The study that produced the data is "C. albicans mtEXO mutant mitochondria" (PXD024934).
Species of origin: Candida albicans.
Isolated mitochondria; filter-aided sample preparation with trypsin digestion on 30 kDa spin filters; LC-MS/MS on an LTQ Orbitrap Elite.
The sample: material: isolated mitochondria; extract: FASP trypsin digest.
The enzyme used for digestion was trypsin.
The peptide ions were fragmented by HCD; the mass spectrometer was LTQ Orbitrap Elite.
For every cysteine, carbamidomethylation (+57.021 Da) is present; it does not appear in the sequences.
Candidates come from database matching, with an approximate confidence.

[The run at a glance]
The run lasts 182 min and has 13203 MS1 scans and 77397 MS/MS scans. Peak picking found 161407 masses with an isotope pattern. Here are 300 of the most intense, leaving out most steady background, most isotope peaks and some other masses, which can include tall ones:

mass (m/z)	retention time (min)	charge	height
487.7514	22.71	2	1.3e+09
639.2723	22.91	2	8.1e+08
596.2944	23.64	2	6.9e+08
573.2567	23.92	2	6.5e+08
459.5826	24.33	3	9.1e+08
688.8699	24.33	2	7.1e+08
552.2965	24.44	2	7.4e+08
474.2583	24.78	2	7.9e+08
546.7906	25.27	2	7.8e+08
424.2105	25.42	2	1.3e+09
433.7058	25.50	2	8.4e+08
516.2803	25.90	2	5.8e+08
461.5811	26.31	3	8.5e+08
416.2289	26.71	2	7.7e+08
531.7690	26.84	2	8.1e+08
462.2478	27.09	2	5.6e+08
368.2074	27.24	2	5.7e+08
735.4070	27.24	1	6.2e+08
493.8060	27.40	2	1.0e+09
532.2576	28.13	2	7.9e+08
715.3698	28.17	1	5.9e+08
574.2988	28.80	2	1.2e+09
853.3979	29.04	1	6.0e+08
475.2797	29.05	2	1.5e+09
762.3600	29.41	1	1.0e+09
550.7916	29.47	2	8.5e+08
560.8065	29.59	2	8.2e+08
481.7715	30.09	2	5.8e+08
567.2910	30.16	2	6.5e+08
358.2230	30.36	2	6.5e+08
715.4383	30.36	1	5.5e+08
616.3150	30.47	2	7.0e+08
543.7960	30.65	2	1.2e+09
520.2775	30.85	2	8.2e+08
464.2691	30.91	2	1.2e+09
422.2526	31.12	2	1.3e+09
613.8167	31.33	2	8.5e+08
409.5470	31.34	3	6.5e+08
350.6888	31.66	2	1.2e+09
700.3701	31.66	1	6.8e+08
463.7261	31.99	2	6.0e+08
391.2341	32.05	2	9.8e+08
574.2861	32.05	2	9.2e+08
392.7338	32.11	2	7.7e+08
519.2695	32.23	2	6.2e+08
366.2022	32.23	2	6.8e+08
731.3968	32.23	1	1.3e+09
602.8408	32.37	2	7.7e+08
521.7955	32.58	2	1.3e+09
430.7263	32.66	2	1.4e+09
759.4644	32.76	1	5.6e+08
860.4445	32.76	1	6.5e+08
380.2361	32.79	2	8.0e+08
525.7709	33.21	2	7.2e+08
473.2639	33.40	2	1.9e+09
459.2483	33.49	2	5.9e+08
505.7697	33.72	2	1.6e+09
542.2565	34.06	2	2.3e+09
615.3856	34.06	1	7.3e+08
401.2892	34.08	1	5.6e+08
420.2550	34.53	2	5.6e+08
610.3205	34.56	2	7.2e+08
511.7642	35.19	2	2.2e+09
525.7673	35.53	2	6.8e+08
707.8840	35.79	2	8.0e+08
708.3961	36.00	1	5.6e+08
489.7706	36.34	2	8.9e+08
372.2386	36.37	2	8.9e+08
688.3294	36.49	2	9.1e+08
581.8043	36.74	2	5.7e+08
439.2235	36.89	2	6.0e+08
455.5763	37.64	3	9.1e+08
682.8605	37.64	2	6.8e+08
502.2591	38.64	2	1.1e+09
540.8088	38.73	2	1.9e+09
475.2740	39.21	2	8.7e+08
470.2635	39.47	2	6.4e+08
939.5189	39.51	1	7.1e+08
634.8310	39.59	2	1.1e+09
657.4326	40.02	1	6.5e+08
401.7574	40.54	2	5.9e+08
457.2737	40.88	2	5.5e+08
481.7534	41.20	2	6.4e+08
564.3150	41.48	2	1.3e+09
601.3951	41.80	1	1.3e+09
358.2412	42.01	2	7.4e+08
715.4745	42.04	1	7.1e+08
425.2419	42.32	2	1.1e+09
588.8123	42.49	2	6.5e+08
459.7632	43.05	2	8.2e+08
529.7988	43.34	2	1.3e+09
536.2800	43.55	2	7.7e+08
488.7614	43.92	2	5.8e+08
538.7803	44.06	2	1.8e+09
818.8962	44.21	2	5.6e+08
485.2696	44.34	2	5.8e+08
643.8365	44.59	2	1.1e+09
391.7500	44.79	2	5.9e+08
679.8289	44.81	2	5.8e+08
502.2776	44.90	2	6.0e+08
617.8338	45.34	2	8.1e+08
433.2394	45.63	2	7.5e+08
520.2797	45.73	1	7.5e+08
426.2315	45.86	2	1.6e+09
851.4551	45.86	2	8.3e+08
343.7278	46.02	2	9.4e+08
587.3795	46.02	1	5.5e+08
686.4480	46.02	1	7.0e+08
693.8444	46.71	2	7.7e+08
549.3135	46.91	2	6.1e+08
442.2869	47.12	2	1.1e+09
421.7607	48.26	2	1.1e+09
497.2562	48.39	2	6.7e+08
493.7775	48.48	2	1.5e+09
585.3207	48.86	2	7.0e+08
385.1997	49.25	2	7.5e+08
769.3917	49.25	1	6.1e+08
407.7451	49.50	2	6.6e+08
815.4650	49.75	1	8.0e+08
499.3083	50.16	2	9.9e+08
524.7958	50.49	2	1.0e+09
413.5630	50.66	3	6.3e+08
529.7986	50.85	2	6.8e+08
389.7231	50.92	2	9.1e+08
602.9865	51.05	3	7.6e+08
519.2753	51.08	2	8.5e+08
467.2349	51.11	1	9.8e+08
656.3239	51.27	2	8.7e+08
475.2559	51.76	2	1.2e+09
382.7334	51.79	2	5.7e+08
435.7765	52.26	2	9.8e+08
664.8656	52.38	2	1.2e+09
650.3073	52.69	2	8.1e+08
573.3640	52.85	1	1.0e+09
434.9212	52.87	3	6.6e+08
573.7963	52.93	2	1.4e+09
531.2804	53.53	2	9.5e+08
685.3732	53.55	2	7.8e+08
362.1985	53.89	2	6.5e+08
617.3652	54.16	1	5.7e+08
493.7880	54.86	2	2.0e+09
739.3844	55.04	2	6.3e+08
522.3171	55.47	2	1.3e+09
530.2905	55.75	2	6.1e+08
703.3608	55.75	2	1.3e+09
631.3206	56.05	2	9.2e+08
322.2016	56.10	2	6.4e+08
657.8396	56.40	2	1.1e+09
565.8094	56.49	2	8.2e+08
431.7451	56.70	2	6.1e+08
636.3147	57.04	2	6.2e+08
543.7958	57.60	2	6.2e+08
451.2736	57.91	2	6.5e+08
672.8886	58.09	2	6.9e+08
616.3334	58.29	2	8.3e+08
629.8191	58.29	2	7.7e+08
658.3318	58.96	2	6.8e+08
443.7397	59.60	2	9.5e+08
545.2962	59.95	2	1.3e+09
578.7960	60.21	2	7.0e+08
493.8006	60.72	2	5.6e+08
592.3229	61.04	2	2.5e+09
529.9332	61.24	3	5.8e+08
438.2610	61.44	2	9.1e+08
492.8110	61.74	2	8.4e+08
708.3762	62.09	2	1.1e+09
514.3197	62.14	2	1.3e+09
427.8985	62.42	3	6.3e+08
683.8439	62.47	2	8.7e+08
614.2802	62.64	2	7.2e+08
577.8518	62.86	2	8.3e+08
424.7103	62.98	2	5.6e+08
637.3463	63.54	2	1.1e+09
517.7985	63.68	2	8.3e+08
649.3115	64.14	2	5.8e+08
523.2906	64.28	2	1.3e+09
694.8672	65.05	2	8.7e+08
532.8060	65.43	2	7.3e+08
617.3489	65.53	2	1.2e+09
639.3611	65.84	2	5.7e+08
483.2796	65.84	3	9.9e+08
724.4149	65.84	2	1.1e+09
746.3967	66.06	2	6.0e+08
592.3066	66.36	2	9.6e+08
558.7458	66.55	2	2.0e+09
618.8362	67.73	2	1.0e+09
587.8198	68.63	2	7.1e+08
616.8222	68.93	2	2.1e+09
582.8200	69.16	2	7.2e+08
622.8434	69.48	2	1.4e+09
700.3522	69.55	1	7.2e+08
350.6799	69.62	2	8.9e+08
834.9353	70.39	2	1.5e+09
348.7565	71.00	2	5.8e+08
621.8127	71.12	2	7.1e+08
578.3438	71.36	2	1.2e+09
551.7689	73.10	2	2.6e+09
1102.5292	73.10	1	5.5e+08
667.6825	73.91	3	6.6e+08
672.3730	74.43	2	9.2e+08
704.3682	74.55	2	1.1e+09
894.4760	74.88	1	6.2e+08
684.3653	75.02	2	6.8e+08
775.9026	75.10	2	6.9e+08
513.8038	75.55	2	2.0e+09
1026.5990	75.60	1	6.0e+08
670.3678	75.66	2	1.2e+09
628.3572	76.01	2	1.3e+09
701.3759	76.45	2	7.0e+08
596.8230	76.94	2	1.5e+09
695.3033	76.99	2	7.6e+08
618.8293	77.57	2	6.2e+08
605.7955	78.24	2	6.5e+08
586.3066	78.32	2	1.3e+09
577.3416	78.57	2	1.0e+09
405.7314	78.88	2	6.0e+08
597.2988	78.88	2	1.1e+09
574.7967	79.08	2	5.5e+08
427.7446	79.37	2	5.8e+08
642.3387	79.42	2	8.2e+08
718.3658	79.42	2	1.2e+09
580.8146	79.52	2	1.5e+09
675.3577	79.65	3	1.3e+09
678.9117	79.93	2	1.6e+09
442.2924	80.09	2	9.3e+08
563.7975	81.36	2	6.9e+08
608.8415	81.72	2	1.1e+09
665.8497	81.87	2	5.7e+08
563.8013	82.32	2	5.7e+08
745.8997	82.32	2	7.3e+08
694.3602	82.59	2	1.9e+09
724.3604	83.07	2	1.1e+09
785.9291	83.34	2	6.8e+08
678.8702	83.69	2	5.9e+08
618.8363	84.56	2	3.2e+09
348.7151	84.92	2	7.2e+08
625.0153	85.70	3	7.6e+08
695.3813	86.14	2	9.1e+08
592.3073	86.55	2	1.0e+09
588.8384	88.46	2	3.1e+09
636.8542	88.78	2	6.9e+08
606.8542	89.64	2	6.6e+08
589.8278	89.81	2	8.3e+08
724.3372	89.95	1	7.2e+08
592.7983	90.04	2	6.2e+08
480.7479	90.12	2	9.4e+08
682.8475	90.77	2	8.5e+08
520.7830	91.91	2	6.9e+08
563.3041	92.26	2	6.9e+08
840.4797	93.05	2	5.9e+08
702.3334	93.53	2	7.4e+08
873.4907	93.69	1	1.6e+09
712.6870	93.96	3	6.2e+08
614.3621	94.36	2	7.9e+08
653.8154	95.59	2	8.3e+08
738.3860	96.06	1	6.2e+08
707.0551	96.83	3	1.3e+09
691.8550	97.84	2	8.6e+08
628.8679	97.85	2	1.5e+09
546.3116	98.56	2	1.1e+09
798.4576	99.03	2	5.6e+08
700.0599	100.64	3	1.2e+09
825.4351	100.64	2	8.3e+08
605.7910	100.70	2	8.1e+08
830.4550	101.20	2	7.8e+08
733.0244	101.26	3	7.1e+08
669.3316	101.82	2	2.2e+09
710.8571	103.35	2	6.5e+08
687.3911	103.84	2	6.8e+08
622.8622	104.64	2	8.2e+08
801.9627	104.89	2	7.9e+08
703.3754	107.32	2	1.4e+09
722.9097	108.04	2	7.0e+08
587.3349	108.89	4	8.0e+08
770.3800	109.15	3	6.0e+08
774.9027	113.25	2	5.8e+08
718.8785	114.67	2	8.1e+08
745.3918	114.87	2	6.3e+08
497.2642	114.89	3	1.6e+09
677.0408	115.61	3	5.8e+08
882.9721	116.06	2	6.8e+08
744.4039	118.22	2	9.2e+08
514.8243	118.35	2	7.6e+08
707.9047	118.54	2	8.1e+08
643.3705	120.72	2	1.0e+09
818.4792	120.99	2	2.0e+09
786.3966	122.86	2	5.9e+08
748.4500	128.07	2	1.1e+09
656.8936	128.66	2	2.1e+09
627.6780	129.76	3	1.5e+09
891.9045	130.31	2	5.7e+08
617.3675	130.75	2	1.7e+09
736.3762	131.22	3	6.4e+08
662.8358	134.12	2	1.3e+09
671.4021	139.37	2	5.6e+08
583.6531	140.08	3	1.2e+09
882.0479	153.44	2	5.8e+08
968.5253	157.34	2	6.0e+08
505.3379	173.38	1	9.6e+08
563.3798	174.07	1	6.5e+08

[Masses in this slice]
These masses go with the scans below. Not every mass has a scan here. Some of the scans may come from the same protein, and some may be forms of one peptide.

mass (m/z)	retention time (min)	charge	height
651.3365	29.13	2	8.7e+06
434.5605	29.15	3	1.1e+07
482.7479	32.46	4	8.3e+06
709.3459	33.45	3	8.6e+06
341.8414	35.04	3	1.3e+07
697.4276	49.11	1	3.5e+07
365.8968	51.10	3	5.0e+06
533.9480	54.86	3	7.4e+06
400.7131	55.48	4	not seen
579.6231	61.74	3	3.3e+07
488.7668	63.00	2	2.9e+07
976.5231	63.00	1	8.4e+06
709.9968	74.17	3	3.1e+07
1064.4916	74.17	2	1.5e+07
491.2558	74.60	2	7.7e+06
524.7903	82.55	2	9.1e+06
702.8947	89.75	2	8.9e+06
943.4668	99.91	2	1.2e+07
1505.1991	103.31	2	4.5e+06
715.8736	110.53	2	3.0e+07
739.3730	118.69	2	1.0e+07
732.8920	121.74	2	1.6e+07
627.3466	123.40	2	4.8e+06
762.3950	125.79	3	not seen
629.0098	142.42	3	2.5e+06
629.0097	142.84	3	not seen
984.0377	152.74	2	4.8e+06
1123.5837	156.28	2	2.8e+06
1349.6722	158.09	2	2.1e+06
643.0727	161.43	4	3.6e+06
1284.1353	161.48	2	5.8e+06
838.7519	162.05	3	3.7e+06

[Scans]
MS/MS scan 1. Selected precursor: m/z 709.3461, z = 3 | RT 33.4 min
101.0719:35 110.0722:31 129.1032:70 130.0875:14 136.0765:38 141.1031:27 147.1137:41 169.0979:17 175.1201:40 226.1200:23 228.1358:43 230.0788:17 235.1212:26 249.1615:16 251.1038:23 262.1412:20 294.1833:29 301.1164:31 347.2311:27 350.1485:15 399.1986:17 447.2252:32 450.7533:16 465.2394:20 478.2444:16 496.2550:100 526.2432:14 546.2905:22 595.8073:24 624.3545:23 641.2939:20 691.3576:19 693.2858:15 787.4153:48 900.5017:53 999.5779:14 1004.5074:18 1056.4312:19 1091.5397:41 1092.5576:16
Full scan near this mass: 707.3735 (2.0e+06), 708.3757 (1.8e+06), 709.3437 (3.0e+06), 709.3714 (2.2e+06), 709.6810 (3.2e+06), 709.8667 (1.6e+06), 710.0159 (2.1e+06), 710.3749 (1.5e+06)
Assigned peaks: [(147.11, "y1"), (262.14, "y2"), (399.20, "y3"), (496.26, "y4"), (624.35, "y5"), (787.42, "y6"), (900.50, "y7"), (450.75, "y7^2"), (999.58, "y8"), (169.10, "b2"), (641.29, "b6"), (1056.43, "b10"), (129.10, "y1-H2O"), (130.09, "y1-NH3"), (478.24, "y4-H2O"), (141.10, "a2"), (226.12, "int(PQ)"), (235.12, "int(PH)"), (301.12, "int(QGD)"), (350.15, "int(PHD)"), (101.07, "imm Q"), (110.07, "imm H"), (136.08, "imm Y")]
Peptide call: APQNTEQGDDAVLYKPHDK, secure
Source protein: YMC020W-like alpha/beta hydrolase domain-containing protein (CAALFM_C306290WA, A0A1D8PKG8)

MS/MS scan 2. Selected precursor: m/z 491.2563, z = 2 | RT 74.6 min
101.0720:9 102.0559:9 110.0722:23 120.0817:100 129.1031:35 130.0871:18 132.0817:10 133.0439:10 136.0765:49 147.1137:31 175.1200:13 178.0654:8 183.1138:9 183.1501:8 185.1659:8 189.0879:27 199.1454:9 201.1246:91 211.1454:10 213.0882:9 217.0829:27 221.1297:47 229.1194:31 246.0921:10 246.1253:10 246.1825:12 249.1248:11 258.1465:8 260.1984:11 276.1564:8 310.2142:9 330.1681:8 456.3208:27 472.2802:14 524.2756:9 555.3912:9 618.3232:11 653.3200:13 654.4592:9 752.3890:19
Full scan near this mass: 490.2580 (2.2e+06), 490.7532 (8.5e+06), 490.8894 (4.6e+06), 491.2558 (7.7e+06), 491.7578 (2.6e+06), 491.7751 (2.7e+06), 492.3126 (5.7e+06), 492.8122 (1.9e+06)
Assigned peaks: [(147.11, "y1"), (276.16, "y2"), (524.28, "y4"), (653.32, "y5"), (752.39, "y6"), (229.12, "b2"), (129.10, "y1-H2O"), (130.09, "y1-NH3"), (258.15, "y2-H2O"), (201.12, "a2"), (221.13, "int(TF-CO)"), (249.12, "int(TF)"), (330.17, "int(VET)"), (102.06, "imm E"), (120.08, "imm F")]
Peptide call: DLVETFEK isolated at M+1, probable; TFFNPDLK, outside chance
More than one sequence is compatible with the scan.

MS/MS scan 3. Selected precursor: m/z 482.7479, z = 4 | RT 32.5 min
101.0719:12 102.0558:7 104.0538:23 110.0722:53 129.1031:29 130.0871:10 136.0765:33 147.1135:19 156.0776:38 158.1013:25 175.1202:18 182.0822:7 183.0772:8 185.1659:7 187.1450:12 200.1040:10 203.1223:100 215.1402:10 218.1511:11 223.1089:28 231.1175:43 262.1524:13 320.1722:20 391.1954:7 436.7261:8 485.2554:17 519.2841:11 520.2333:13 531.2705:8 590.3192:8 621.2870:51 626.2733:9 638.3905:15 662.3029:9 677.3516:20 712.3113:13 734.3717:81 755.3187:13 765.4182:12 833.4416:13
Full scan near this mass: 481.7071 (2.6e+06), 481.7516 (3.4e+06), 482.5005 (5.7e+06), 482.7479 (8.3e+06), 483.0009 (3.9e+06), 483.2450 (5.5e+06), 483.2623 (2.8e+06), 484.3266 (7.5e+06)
Assigned peaks: no assignments
Peptide call: not identified

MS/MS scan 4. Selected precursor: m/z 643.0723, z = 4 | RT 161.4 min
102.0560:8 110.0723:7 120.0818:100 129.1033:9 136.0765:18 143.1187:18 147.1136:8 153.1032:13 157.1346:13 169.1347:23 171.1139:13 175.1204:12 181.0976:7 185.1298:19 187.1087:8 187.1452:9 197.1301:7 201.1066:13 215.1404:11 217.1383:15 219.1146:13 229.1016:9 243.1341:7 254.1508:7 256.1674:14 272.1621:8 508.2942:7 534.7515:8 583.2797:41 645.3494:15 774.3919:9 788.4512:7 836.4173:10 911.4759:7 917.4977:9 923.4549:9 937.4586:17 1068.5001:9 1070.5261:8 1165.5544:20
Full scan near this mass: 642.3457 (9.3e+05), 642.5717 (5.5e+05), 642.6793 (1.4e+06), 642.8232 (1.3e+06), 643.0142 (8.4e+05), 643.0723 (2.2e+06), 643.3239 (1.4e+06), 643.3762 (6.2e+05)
Assigned peaks: [(175.12, "y1"), (508.29, "y4"), (645.35, "y5"), (774.39, "y6"), (937.46, "y7"), (1068.50, "y8"), (534.75, "y8^2"), (1165.55, "y9"), (583.28, "y9^2"), (171.11, "b2"), (272.16, "b3"), (153.10, "b2-H2O"), (254.15, "b3-H2O"), (143.12, "a2"), (169.13, "int(VP-CO)"), (187.15, "int(LT-CO)"), (197.13, "int(VP)"), (201.11, "int(PM-CO)"), (215.14, "int(LT)"), (219.11, "int(FA)"), (229.10, "int(PM)"), (243.13, "int(LE)"), (102.06, "imm E"), (110.07, "imm H"), (120.08, "imm F"), (136.08, "imm Y")]
Peptide call: GLTLEELDDVFAVPMYEHAVYR isolated at M+2, probable
Source protein: Hgt19p (HGT19, Q5A7L9)

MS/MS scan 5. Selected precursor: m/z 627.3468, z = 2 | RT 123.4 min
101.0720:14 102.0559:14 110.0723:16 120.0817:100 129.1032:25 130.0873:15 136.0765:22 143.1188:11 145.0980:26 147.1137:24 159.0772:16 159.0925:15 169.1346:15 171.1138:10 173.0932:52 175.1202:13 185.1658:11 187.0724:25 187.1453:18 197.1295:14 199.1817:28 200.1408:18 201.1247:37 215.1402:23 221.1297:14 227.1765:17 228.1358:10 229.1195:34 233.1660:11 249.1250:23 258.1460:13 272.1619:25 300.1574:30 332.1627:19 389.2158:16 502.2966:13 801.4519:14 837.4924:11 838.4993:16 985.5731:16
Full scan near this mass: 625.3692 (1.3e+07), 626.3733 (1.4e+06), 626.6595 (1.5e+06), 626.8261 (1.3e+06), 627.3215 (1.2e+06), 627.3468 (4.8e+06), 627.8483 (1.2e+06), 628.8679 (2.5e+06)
Assigned peaks: [(147.11, "y1"), (229.12, "b2"), (129.10, "y1-H2O"), (130.09, "y1-NH3"), (258.15, "y2-NH3"), (201.12, "a2"), (101.07, "imm Q"), (102.06, "imm E"), (120.08, "imm F")]
Peptide call: VEFFTEILQK, uncertain
Source protein: YMC020W-like alpha/beta hydrolase domain-containing protein (CAALFM_C306290WA, A0A1D8PKG8), if the peptide is right

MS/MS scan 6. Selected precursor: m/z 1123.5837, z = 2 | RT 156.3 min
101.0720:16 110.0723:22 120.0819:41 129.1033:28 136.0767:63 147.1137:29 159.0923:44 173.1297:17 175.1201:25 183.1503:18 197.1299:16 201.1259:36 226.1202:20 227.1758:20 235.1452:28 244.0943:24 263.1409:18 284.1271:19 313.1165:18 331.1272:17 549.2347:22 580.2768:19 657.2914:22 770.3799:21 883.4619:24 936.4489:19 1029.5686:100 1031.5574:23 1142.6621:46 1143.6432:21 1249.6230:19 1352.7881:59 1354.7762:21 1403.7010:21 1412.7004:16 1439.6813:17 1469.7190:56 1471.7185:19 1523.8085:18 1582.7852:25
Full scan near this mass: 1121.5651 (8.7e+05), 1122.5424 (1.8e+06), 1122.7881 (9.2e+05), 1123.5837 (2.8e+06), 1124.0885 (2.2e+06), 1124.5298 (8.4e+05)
Assigned peaks: [(147.11, "y1"), (1029.57, "y9"), (1142.66, "y10"), (1352.79, "y12"), (263.14, "b2"), (129.10, "y1-H2O"), (235.15, "a2"), (284.13, "int(PEG)"), (313.12, "int(TDN-H2O)"), (331.13, "int(TDN)"), (657.29, "int(PEGMLE)"), (136.08, "imm Y")]
Peptide call: YVTDNEGNPILPEGMLELIK isolated at M+1, probable
Source protein: Protein-arginine N-methyltransferase (CAALFM_C203130WA, A0A1D8PGT0)

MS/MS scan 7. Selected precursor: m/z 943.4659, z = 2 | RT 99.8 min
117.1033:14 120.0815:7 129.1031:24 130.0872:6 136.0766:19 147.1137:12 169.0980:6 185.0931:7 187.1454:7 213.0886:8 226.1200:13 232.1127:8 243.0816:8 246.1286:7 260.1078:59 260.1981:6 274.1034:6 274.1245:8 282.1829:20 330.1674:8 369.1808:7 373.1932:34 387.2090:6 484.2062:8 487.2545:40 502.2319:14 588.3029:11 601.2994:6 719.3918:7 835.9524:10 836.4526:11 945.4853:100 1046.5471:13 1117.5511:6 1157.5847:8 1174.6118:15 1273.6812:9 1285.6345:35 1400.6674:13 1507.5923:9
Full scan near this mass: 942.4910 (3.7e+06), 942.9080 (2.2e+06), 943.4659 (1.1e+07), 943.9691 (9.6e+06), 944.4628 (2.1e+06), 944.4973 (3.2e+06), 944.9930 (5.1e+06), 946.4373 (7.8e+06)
Assigned peaks: [(147.11, "y1"), (487.25, "y4"), (588.30, "y5"), (1117.55, "y10"), (1285.63, "y12"), (1400.67, "y13"), (260.11, "b2"), (373.19, "b3"), (601.30, "b5"), (129.10, "y1-H2O"), (130.09, "y1-NH3"), (232.11, "a2"), (330.17, "int(TDL)"), (369.18, "int(PAAE)"), (387.21, "int(CLL)")]
Peptide call: VCLLDPAAETDLTPQDK, secure
Source protein: Protein-arginine N-methyltransferase (CAALFM_C203130WA, A0A1D8PGT0)

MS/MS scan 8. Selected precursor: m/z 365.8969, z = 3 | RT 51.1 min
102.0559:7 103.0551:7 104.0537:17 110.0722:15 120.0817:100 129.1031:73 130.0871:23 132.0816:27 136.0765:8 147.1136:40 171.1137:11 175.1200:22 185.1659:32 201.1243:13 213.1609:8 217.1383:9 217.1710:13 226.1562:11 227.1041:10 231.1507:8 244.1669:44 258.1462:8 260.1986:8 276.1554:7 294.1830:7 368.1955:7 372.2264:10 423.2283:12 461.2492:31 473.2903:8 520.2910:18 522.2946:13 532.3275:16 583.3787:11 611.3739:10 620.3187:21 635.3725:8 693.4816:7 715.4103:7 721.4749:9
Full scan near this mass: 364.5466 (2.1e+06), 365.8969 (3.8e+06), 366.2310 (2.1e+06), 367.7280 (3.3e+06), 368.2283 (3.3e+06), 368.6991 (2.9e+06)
Assigned peaks: [(147.11, "y1"), (244.17, "y2"), (372.23, "y4"), (611.37, "b5"), (129.10, "y1-H2O"), (130.09, "y1-NH3"), (226.16, "y2-H2O"), (217.14, "a2"), (583.38, "a5"), (104.05, "imm M")]
Peptide call: MIRPIIGAPK, probable
Source protein: YMC020W-like alpha/beta hydrolase domain-containing protein (CAALFM_C306290WA, A0A1D8PKG8)

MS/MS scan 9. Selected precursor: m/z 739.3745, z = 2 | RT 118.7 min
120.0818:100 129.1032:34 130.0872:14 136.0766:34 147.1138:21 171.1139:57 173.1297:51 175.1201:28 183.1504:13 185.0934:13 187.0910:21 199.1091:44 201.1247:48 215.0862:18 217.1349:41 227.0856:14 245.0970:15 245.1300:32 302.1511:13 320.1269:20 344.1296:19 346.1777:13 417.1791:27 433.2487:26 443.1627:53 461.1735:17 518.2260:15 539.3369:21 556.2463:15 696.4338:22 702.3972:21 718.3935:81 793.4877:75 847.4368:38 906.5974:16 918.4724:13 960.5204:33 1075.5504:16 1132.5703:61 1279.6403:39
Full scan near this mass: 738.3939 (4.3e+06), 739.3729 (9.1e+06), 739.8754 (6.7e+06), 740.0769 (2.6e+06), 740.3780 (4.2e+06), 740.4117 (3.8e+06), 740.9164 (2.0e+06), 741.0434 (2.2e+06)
Assigned peaks: [(175.12, "y1"), (718.39, "y6"), (847.44, "y7"), (960.52, "y8"), (1075.55, "y9"), (1132.57, "y10"), (1279.64, "y11"), (199.11, "b2"), (346.18, "b3"), (518.23, "b5"), (171.11, "a2"), (217.13, "int(PF-CO)"), (245.13, "int(PF)"), (302.15, "int(PFG)"), (320.13, "int(FGD)"), (417.18, "int(PFGD)"), (120.08, "imm F")]
Peptide call: TPFGDIEPLGFER, secure
Source protein: Uncharacterized protein (SAP190, A0A1D8PR81)

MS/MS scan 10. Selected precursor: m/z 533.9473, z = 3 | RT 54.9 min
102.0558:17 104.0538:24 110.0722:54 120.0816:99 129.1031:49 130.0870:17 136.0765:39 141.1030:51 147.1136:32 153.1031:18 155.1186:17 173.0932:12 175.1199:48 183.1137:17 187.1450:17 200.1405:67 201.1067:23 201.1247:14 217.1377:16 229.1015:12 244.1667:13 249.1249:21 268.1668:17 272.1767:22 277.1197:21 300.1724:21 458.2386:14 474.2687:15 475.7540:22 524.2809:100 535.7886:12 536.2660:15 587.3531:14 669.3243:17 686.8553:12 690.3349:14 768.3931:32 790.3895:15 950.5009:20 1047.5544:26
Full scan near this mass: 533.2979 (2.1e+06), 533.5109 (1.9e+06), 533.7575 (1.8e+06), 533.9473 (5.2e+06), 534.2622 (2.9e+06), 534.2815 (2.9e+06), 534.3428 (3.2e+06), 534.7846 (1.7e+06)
Assigned peaks: [(175.12, "y1"), (950.50, "y7"), (475.75, "y7^2"), (1047.55, "y8"), (524.28, "y8^2"), (686.86, "y11^2"), (458.24, "y11^3"), (200.14, "a2"), (104.05, "imm M"), (110.07, "imm H"), (136.08, "imm Y")]
Peptide call: NIPPMPPLYHHQR, probable
Source protein: Hgt19p (HGT19, Q5A7L9)

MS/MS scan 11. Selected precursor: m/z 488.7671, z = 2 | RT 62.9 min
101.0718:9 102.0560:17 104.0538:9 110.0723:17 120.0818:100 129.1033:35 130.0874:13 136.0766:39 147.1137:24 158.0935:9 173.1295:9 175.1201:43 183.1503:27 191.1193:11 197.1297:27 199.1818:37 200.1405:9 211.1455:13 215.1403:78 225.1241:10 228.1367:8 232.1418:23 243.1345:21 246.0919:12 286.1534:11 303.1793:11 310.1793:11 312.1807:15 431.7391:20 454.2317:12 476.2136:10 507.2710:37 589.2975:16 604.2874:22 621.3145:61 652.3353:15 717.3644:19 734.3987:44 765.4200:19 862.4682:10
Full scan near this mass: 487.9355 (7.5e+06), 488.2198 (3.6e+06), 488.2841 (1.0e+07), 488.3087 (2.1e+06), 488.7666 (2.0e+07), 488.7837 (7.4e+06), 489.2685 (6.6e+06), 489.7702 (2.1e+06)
Assigned peaks: [(175.12, "y1"), (303.18, "y2"), (507.27, "y4"), (621.31, "y5"), (734.40, "y6"), (243.13, "b2"), (158.09, "y1-NH3"), (286.15, "y2-NH3"), (604.29, "y5-NH3"), (225.12, "b2-H2O"), (102.06, "a1"), (215.14, "a2"), (200.14, "int(LN-CO)"), (228.14, "int(LN)"), (101.07, "imm Q"), (120.08, "imm F")]
Peptide call: ELLNGFQR, secure
Source protein: Hgt19p (HGT19, Q5A7L9)

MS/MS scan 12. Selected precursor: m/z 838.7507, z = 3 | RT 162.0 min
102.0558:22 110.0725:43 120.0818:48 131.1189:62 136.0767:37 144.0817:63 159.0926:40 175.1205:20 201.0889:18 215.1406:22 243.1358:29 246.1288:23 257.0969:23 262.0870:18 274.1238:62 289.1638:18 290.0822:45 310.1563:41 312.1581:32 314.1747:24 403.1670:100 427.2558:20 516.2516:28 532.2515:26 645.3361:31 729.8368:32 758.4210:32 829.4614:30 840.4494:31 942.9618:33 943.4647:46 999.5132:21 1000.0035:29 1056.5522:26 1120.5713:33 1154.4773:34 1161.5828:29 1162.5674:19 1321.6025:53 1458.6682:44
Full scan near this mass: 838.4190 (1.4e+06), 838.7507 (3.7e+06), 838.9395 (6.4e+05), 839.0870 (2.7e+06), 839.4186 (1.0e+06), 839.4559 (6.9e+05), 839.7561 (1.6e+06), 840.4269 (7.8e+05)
Assigned peaks: [(175.12, "y1"), (289.16, "y2"), (532.25, "y4"), (645.34, "y5"), (758.42, "y6"), (829.46, "y7"), (1161.58, "y10"), (1321.60, "y11"), (1458.67, "y12"), (729.84, "y12^2"), (942.96, "y16^2"), (999.51, "y17^2"), (1120.57, "y19^2"), (274.12, "b2"), (403.17, "b3"), (516.25, "b4"), (943.46, "y8-NH3"), (246.13, "a2"), (201.09, "int(AE)"), (215.14, "int(EL-CO)"), (243.14, "int(EL)"), (262.09, "int(CE-CO)"), (290.08, "int(CE)"), (314.17, "int(IAE)"), (427.26, "int(ELIA)"), (102.06, "imm E"), (110.07, "imm H")]
Peptide call: ICELIAELLHCSNMALLNENR isolated at M+1, secure
Source protein: Uncharacterized protein (SAP190, A0A1D8PR81)

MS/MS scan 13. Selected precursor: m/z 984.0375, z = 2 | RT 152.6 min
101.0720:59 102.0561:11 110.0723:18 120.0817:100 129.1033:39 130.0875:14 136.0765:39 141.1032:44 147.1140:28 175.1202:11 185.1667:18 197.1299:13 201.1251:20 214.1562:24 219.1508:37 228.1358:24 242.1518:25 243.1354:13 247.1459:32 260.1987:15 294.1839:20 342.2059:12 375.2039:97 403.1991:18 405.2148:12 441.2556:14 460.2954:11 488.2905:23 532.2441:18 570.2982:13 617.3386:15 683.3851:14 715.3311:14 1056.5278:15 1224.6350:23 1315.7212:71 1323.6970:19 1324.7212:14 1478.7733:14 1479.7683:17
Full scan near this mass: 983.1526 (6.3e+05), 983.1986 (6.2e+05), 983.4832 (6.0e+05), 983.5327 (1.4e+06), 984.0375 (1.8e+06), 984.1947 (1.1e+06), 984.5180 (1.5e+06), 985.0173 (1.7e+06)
Assigned peaks: [(147.11, "y1"), (260.20, "y2"), (1315.72, "y12"), (247.15, "b2"), (375.20, "b3"), (488.29, "b4"), (1478.77, "b13"), (129.10, "y1-H2O"), (130.09, "y1-NH3"), (219.15, "a2"), (460.30, "a4"), (201.13, "int(LS)"), (214.16, "int(QL-CO)"), (228.14, "int(VQ)"), (242.15, "int(QL)"), (342.21, "int(DLI)"), (405.21, "int(QLY)"), (101.07, "imm Q"), (120.08, "imm F"), (136.08, "imm Y"), (1479.77, "b13 isotope")]
Peptide call: FVQLYPSNTLSDLIDIK isolated at M+1, probable
Source protein: Uncharacterized protein (SAP190, A0A1D8PR81)

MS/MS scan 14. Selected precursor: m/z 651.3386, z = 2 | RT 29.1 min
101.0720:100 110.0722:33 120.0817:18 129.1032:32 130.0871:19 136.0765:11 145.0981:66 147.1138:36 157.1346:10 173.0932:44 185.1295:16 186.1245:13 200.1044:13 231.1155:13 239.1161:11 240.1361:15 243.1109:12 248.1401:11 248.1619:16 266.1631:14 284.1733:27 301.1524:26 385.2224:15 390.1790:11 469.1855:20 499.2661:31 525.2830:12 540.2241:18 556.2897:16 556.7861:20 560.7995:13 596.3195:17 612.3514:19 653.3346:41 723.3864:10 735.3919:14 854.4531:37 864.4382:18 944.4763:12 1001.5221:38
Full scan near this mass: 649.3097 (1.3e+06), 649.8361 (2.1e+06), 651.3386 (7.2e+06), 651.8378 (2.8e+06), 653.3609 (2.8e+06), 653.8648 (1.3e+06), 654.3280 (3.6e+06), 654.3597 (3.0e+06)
Assigned peaks: [(147.11, "y1"), (284.17, "y2"), (385.22, "y3"), (499.27, "y4"), (612.35, "y5"), (854.45, "y7"), (1001.52, "y8"), (173.09, "b2"), (301.15, "b3"), (129.10, "y1-H2O"), (130.09, "y1-NH3"), (266.16, "y2-H2O"), (723.39, "y6-NH3"), (556.29, "y9-H2O^2"), (556.79, "y9-NH3^2"), (145.10, "a2"), (200.10, "int(AQ)"), (239.12, "int(TH)"), (243.11, "int(NQ)"), (390.18, "int(QFN)"), (101.07, "imm Q"), (110.07, "imm H"), (120.08, "imm F")]
Peptide call: TAQFNQINTHK, secure
Source protein: YMC020W-like alpha/beta hydrolase domain-containing protein (CAALFM_C306290WA, A0A1D8PKG8)

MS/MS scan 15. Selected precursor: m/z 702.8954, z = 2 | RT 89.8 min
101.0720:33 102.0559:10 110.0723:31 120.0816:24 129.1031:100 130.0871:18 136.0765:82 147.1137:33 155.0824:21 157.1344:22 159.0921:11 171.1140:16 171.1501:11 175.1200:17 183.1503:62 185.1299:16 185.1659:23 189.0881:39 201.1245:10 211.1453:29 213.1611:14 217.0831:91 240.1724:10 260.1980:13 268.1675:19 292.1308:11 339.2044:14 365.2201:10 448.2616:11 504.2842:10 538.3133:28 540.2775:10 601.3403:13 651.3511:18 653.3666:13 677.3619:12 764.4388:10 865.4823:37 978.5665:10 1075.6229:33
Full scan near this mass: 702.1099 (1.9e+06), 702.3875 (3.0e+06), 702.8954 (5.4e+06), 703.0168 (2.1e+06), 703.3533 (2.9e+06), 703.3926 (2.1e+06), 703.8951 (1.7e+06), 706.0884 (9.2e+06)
Assigned peaks: [(147.11, "y1"), (260.20, "y2"), (865.48, "y7"), (978.57, "y8"), (1075.62, "y9"), (538.31, "y9^2"), (217.08, "b2"), (129.10, "y1-H2O"), (130.09, "y1-NH3"), (189.09, "a2"), (540.28, "int(PISNQ)"), (653.37, "int(PISNQI)"), (101.07, "imm Q"), (102.06, "imm E"), (136.08, "imm Y")]
Peptide call: SELPISNQIYIK, secure
Source protein: YMC020W-like alpha/beta hydrolase domain-containing protein (CAALFM_C306290WA, A0A1D8PKG8)

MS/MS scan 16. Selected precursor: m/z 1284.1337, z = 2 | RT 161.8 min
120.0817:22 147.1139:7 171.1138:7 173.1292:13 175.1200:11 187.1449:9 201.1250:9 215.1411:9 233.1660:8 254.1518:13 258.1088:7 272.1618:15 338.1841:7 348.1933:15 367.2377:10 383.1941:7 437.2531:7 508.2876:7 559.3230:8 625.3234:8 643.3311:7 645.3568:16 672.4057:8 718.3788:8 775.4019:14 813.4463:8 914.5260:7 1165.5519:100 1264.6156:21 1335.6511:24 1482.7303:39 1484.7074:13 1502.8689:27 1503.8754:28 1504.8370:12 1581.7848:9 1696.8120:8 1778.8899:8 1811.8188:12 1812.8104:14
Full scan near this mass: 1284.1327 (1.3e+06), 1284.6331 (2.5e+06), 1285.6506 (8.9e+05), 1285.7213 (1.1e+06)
Assigned peaks: [(175.12, "y1"), (338.18, "y2"), (437.25, "y3"), (508.29, "y4"), (645.36, "y5"), (1165.55, "y9"), (1264.62, "y10"), (1335.65, "y11"), (1482.73, "y12"), (1581.78, "y13"), (1696.81, "y14"), (171.11, "b2"), (272.16, "b3"), (643.33, "b6"), (254.15, "b3-H2O"), (367.24, "b4-H2O"), (625.32, "b6-H2O"), (187.14, "int(LT-CO)"), (215.14, "int(LT)"), (120.08, "imm F")]
Peptide call: GLTLEELDDVFAVPMYEHAVYR, secure
Source protein: Hgt19p (HGT19, Q5A7L9)

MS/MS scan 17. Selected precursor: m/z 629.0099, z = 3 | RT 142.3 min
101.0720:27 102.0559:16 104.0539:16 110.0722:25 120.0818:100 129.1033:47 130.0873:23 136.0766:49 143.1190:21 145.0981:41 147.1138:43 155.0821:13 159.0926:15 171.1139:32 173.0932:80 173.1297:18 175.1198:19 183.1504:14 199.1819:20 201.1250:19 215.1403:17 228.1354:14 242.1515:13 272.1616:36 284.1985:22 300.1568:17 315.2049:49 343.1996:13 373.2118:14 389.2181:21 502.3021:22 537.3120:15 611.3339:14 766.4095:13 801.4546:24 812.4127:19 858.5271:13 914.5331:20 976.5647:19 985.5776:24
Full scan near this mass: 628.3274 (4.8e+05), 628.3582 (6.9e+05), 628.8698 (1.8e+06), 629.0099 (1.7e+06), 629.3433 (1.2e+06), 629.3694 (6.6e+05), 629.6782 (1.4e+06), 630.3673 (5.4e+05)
Assigned peaks: [(147.11, "y1"), (976.56, "y8"), (537.31, "y9^2"), (611.33, "b5"), (812.41, "b7"), (129.10, "y1-H2O"), (130.09, "y1-NH3"), (104.05, "imm M"), (110.07, "imm H"), (120.08, "imm F")]
Peptide call: FVNHLSNPPLMDFLLK, probable
Source protein: Uncharacterized protein (SAP190, A0A1D8PR81)

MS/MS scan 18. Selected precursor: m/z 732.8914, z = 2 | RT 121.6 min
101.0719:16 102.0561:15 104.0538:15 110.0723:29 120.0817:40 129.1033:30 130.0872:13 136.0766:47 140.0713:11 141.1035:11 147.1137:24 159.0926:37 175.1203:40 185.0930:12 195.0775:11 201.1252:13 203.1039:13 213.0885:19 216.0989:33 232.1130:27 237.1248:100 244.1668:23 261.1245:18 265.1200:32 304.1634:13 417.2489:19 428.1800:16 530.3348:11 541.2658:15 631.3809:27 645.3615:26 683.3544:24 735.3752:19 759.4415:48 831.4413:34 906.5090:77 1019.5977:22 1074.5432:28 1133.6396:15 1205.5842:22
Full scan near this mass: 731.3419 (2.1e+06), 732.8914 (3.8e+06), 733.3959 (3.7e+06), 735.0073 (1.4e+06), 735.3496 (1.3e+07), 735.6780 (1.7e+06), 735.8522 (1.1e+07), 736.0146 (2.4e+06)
Assigned peaks: [(175.12, "y1"), (304.16, "y2"), (417.25, "y3"), (530.33, "y4"), (631.38, "y5"), (759.44, "y6"), (906.51, "y7"), (1019.60, "y8"), (1133.64, "y9"), (213.09, "b2-H2O"), (428.18, "b4-H2O"), (541.27, "b5-H2O"), (102.06, "a1"), (203.10, "a2"), (101.07, "imm Q"), (120.08, "imm F")]
Peptide call: ETTNLFQTIIER, secure
Source protein: Uncharacterized protein (CAALFM_CR06170WA, A0A1D8PT61)

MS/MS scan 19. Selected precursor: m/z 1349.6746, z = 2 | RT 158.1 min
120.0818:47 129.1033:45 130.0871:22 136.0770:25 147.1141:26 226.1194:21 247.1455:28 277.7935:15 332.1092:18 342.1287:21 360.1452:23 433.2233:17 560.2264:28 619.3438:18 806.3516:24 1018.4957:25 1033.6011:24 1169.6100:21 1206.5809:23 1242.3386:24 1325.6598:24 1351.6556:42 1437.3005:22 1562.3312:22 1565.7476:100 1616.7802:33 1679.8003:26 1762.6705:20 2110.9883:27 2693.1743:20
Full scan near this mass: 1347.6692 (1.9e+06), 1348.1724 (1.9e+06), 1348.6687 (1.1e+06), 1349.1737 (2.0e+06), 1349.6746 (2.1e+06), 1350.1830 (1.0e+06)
Assigned peaks: [(147.11, "y1"), (1206.58, "y11"), (1565.75, "y14"), (247.15, "b2"), (806.35, "b7"), (1018.50, "b9"), (129.10, "y1-H2O"), (130.09, "y1-NH3"), (332.11, "int(DTD)"), (120.08, "imm F")]
Peptide call: FVLDTDDIVIPFDGESNLSEEITK isolated at M+2, probable
Source protein: YMC020W-like alpha/beta hydrolase domain-containing protein (CAALFM_C306290WA, A0A1D8PKG8)

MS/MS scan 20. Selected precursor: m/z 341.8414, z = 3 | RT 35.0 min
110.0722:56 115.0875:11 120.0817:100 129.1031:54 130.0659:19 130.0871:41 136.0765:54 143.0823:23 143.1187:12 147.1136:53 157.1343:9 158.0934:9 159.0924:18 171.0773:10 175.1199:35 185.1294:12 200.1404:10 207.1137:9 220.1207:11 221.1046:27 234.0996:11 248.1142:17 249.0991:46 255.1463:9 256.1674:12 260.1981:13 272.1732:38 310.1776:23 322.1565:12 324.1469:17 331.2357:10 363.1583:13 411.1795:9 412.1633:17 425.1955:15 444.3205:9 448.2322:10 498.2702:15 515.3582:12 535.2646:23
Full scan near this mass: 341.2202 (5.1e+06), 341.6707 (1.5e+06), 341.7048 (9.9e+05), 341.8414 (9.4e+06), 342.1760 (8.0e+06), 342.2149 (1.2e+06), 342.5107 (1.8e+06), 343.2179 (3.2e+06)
Assigned peaks: [(147.11, "y1"), (310.18, "y2"), (129.10, "y1-H2O"), (130.09, "y1-NH3"), (200.14, "a2"), (110.07, "imm H"), (136.08, "imm Y"), (159.09, "imm W")]
Peptide call: VQHYWYK, outside chance
Source protein: Uncharacterized protein (CAALFM_CR06170WA, A0A1D8PT61), if the peptide is right

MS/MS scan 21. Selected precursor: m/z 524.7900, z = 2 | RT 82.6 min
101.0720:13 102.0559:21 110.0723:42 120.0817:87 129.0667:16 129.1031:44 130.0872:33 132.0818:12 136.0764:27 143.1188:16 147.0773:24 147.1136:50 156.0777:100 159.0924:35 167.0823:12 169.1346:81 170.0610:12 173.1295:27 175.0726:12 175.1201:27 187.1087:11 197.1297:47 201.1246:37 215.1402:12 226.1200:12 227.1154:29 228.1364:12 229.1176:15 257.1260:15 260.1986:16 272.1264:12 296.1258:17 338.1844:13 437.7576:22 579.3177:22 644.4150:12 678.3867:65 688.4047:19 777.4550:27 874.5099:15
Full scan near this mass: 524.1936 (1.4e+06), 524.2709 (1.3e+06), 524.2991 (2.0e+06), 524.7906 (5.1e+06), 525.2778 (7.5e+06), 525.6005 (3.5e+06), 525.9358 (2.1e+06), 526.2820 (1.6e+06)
Assigned peaks: [(147.11, "y1"), (260.20, "y2"), (579.32, "y5"), (678.39, "y6"), (777.46, "y7"), (874.51, "y8"), (437.76, "y8^2"), (175.07, "b2"), (272.13, "b3"), (129.10, "y1-H2O"), (130.09, "y1-NH3"), (147.08, "a2"), (120.08, "imm F")]
Peptide call: SSPVVGDFLK, secure
Source protein: Uncharacterized protein (SAP190, A0A1D8PR81)

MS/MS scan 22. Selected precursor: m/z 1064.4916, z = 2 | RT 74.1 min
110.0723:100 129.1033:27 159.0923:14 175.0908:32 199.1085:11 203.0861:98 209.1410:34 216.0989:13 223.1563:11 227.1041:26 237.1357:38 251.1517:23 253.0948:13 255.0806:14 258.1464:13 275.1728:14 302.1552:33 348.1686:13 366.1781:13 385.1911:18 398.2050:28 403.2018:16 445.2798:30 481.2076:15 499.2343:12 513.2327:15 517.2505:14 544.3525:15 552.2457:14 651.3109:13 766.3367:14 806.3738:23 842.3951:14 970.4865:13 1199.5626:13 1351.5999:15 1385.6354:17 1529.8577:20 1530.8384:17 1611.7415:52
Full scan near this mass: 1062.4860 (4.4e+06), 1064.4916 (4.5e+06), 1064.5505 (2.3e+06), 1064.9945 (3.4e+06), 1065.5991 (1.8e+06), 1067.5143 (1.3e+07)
Assigned peaks: [(398.21, "y3"), (513.23, "y4"), (842.40, "y7"), (970.49, "y8"), (1199.56, "y10"), (1385.64, "y11"), (1611.74, "y13"), (806.37, "y13^2"), (203.09, "b2"), (302.16, "b3"), (403.20, "b4"), (517.25, "b5"), (385.19, "b4-H2O"), (499.23, "b5-H2O"), (175.09, "a2"), (199.11, "int(PE-CO)"), (216.10, "int(TN)"), (223.16, "int(HI-CO)"), (227.10, "int(PE)"), (251.15, "int(HI)"), (253.09, "int(DH)"), (110.07, "imm H"), (159.09, "imm W")]
Peptide call: MAVTNPEWNDKTEVDHIE, secure
Source protein: Hgt19p (HGT19, Q5A7L9)
Further peaks fit a co-eluting peptide: HVEDAVDNDKNVFVVGIQK [z=2] - b2 237.14, y2 275.17, b3 366.18, y4 445.28, b4 481.21, y5 544.35, b5 552.25, b6 651.31, b7 766.34

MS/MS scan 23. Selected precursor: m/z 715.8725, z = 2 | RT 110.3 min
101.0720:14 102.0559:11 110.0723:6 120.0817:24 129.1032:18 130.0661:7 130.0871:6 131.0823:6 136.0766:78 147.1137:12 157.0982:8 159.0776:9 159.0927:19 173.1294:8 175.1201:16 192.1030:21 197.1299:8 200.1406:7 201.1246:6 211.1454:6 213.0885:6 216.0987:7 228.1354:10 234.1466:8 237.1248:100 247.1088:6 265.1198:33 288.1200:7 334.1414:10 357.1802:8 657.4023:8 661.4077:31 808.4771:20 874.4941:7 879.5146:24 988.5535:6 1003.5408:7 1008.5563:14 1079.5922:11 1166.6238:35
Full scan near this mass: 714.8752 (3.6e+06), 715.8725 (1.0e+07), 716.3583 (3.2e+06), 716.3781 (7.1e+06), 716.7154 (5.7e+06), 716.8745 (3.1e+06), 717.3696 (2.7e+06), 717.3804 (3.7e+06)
Assigned peaks: [(175.12, "y1"), (661.41, "y5"), (808.48, "y6"), (879.51, "y7"), (1008.56, "y8"), (1079.59, "y9"), (1166.62, "y10"), (265.12, "b2"), (247.11, "b2-H2O"), (334.14, "b3-H2O"), (237.12, "a2"), (131.08, "int(SA-CO)"), (159.08, "int(SA)"), (211.15, "int(PL)"), (288.12, "int(SAE)"), (102.06, "imm E"), (120.08, "imm F"), (136.08, "imm Y")]
Peptide call: TYSAEAFPLYIR, secure
Source protein: Hgt19p (HGT19, Q5A7L9)

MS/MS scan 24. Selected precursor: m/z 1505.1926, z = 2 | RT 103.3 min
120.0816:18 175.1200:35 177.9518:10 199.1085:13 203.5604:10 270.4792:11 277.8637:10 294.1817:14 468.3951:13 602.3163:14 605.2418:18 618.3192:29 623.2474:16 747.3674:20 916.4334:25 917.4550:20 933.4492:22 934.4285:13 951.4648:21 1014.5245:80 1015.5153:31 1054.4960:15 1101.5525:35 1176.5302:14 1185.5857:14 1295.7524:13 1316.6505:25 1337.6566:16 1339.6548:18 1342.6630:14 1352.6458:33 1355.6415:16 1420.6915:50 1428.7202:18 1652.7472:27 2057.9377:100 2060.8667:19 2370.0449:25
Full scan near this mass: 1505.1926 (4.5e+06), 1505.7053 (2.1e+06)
Assigned peaks: [(175.12, "y1"), (618.32, "y5"), (747.37, "y6"), (1014.52, "y9"), (1101.55, "y10"), (1316.65, "y12"), (916.43, "y16^2"), (2057.94, "y18"), (951.46, "b9"), (623.25, "b6-NH3"), (933.45, "b9-H2O"), (934.43, "b9-NH3"), (199.11, "int(PT)"), (120.08, "imm F")]
Peptide call: FGFSSNPTLPEEEEQSQSPGIESNIER isolated at M+1, probable; FGFSSN[Deamidated]PTLPEEEEQSQSPGIESNIER, outside chance
The 1 Da shift has two readings: isotope or deamidation.
Source protein: YMC020W-like alpha/beta hydrolase domain-containing protein (CAALFM_C306290WA, A0A1D8PKG8)

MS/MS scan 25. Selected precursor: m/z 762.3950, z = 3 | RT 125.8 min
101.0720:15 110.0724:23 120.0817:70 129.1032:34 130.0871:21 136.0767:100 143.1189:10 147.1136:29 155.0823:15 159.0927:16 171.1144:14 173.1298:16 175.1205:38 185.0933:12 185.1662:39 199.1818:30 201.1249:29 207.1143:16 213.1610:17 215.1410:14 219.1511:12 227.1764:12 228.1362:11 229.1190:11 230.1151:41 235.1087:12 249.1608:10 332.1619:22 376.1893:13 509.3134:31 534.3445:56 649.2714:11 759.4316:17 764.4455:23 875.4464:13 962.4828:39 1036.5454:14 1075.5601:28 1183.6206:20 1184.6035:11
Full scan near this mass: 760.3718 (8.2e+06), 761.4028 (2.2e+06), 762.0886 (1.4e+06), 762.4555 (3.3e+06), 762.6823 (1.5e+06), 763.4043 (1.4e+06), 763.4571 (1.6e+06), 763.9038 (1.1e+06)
Assigned peaks: no assignments
Peptide call: no reliable match

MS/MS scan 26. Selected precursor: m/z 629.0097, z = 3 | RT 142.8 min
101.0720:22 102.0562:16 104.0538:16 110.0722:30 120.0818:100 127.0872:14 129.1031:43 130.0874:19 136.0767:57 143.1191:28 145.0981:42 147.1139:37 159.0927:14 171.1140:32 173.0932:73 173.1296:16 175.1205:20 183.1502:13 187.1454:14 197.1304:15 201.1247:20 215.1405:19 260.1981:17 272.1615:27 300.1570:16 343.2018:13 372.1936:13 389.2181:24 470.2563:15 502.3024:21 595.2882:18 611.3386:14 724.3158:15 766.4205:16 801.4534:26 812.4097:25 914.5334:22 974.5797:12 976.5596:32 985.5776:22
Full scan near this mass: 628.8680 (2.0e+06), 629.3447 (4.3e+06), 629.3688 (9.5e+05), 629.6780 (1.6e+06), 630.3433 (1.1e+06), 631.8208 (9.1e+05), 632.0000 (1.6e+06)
Same precursor as scan 17. The peaks in common include that scan's b5, b7, y1 and y8.
Assigned peaks: [(147.11, "y1"), (260.20, "y2"), (187.15, "y3^2"), (766.42, "y6"), (976.56, "y8"), (611.34, "b5"), (812.41, "b7"), (129.10, "y1-H2O"), (130.09, "y1-NH3"), (104.05, "imm M"), (110.07, "imm H"), (120.08, "imm F")]
Peptide call: FVNHLSNPPLMDFLLK, probable
Source protein: Uncharacterized protein (SAP190, A0A1D8PR81)

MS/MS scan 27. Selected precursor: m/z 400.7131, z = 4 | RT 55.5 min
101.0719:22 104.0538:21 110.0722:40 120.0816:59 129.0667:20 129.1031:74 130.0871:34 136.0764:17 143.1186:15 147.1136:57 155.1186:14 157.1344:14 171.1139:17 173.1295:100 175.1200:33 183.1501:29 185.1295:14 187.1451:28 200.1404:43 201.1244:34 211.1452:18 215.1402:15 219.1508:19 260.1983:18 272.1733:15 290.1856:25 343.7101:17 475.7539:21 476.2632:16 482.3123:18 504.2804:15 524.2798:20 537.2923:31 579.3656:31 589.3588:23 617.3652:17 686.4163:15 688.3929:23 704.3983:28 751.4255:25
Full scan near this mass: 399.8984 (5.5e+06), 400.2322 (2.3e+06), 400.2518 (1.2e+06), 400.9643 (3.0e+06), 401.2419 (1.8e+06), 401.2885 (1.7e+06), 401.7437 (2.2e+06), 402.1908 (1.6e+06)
The same neutral mass as scan 10, at another charge. The peaks in common include that scan's y1, y7^2 and y8^2.
Assigned peaks: [(175.12, "y1"), (475.75, "y7^2"), (524.28, "y8^2"), (200.14, "a2"), (101.07, "imm Q"), (104.05, "imm M"), (110.07, "imm H"), (136.08, "imm Y")]
Peptide call: NIPPMPPLYHHQR, probable
Source protein: Hgt19p (HGT19, Q5A7L9)

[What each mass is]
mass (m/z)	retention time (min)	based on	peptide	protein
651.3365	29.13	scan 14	TAQFNQINTHK	YMC020W-like alpha/beta hydrolase domain-containing protein (A0A1D8PKG8)
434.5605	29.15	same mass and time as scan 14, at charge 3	TAQFNQINTHK	YMC020W-like alpha/beta hydrolase domain-containing protein (A0A1D8PKG8)
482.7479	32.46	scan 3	unlabelled	-
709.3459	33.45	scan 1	APQNTEQGDDAVLYKPHDK	YMC020W-like alpha/beta hydrolase domain-containing protein (A0A1D8PKG8)
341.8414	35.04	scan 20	VQHYWYK (only a guess)	Uncharacterized protein (A0A1D8PT61), if the peptide is right
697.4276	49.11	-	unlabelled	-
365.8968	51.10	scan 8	MIRPIIGAPK	YMC020W-like alpha/beta hydrolase domain-containing protein (A0A1D8PKG8)
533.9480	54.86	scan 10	NIPPMPPLYHHQR	HGT19
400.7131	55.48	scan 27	NIPPMPPLYHHQR	HGT19
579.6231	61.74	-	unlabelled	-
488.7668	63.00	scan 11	ELLNGFQR	HGT19
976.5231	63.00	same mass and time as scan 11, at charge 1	ELLNGFQR	HGT19
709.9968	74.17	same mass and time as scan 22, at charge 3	MAVTNPEWNDKTEVDHIE	HGT19
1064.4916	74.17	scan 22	MAVTNPEWNDKTEVDHIE	HGT19
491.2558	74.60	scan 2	DLVETFEK isolated at M+1	-
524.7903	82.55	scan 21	SSPVVGDFLK	SAP190
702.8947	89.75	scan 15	SELPISNQIYIK	YMC020W-like alpha/beta hydrolase domain-containing protein (A0A1D8PKG8)
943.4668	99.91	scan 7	VCLLDPAAETDLTPQDK	Protein-arginine N-methyltransferase (A0A1D8PGT0)
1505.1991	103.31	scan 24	FGFSSNPTLPEEEEQSQSPGIESNIER isolated at M+1	YMC020W-like alpha/beta hydrolase domain-containing protein (A0A1D8PKG8)
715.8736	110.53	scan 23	TYSAEAFPLYIR	HGT19
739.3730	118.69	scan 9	TPFGDIEPLGFER	SAP190
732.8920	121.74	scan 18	ETTNLFQTIIER	Uncharacterized protein (A0A1D8PT61)
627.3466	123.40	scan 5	VEFFTEILQK (uncertain)	YMC020W-like alpha/beta hydrolase domain-containing protein (A0A1D8PKG8), if the peptide is right
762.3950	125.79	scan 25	unlabelled	-
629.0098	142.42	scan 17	FVNHLSNPPLMDFLLK	SAP190
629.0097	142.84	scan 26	FVNHLSNPPLMDFLLK	SAP190
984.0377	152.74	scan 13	FVQLYPSNTLSDLIDIK isolated at M+1	SAP190
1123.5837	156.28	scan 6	YVTDNEGNPILPEGMLELIK isolated at M+1	Protein-arginine N-methyltransferase (A0A1D8PGT0)
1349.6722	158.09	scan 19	FVLDTDDIVIPFDGESNLSEEITK isolated at M+2	YMC020W-like alpha/beta hydrolase domain-containing protein (A0A1D8PKG8)
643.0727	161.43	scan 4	GLTLEELDDVFAVPMYEHAVYR isolated at M+2	HGT19
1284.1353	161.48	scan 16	GLTLEELDDVFAVPMYEHAVYR	HGT19
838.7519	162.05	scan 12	ICELIAELLHCSNMALLNENR isolated at M+1	SAP190

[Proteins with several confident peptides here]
- Scans 1, 8, 14, 15, 19 and 24: 6 peptides of YMC020W-like alpha/beta hydrolase domain-containing protein (CAALFM_C306290WA, A0A1D8PKG8). These scans cover residues 130-159, 218-244, 365-374 and 634-669 of its 751 residues. Scan 5 may belong here too.
- Scans 4, 10, 11, 16, 22, 23 and 27: 5 peptides of Hgt19p (HGT19, Q5A7L9). These scans cover residues 494-505, 563-584, 587-594 and 600-630 of its 630 residues.
- Scans 6 and 7: 2 peptides of Protein-arginine N-methyltransferase (CAALFM_C203130WA, A0A1D8PGT0). These scans cover residues 74-90 and 174-193 of its 206 residues.
- Scans 9, 12, 13, 17, 21 and 26: 5 peptides of Uncharacterized protein (SAP190, A0A1D8PR81). These scans cover residues 258-273, 443-455, 458-478, 562-571 and 669-685 of its 861 residues.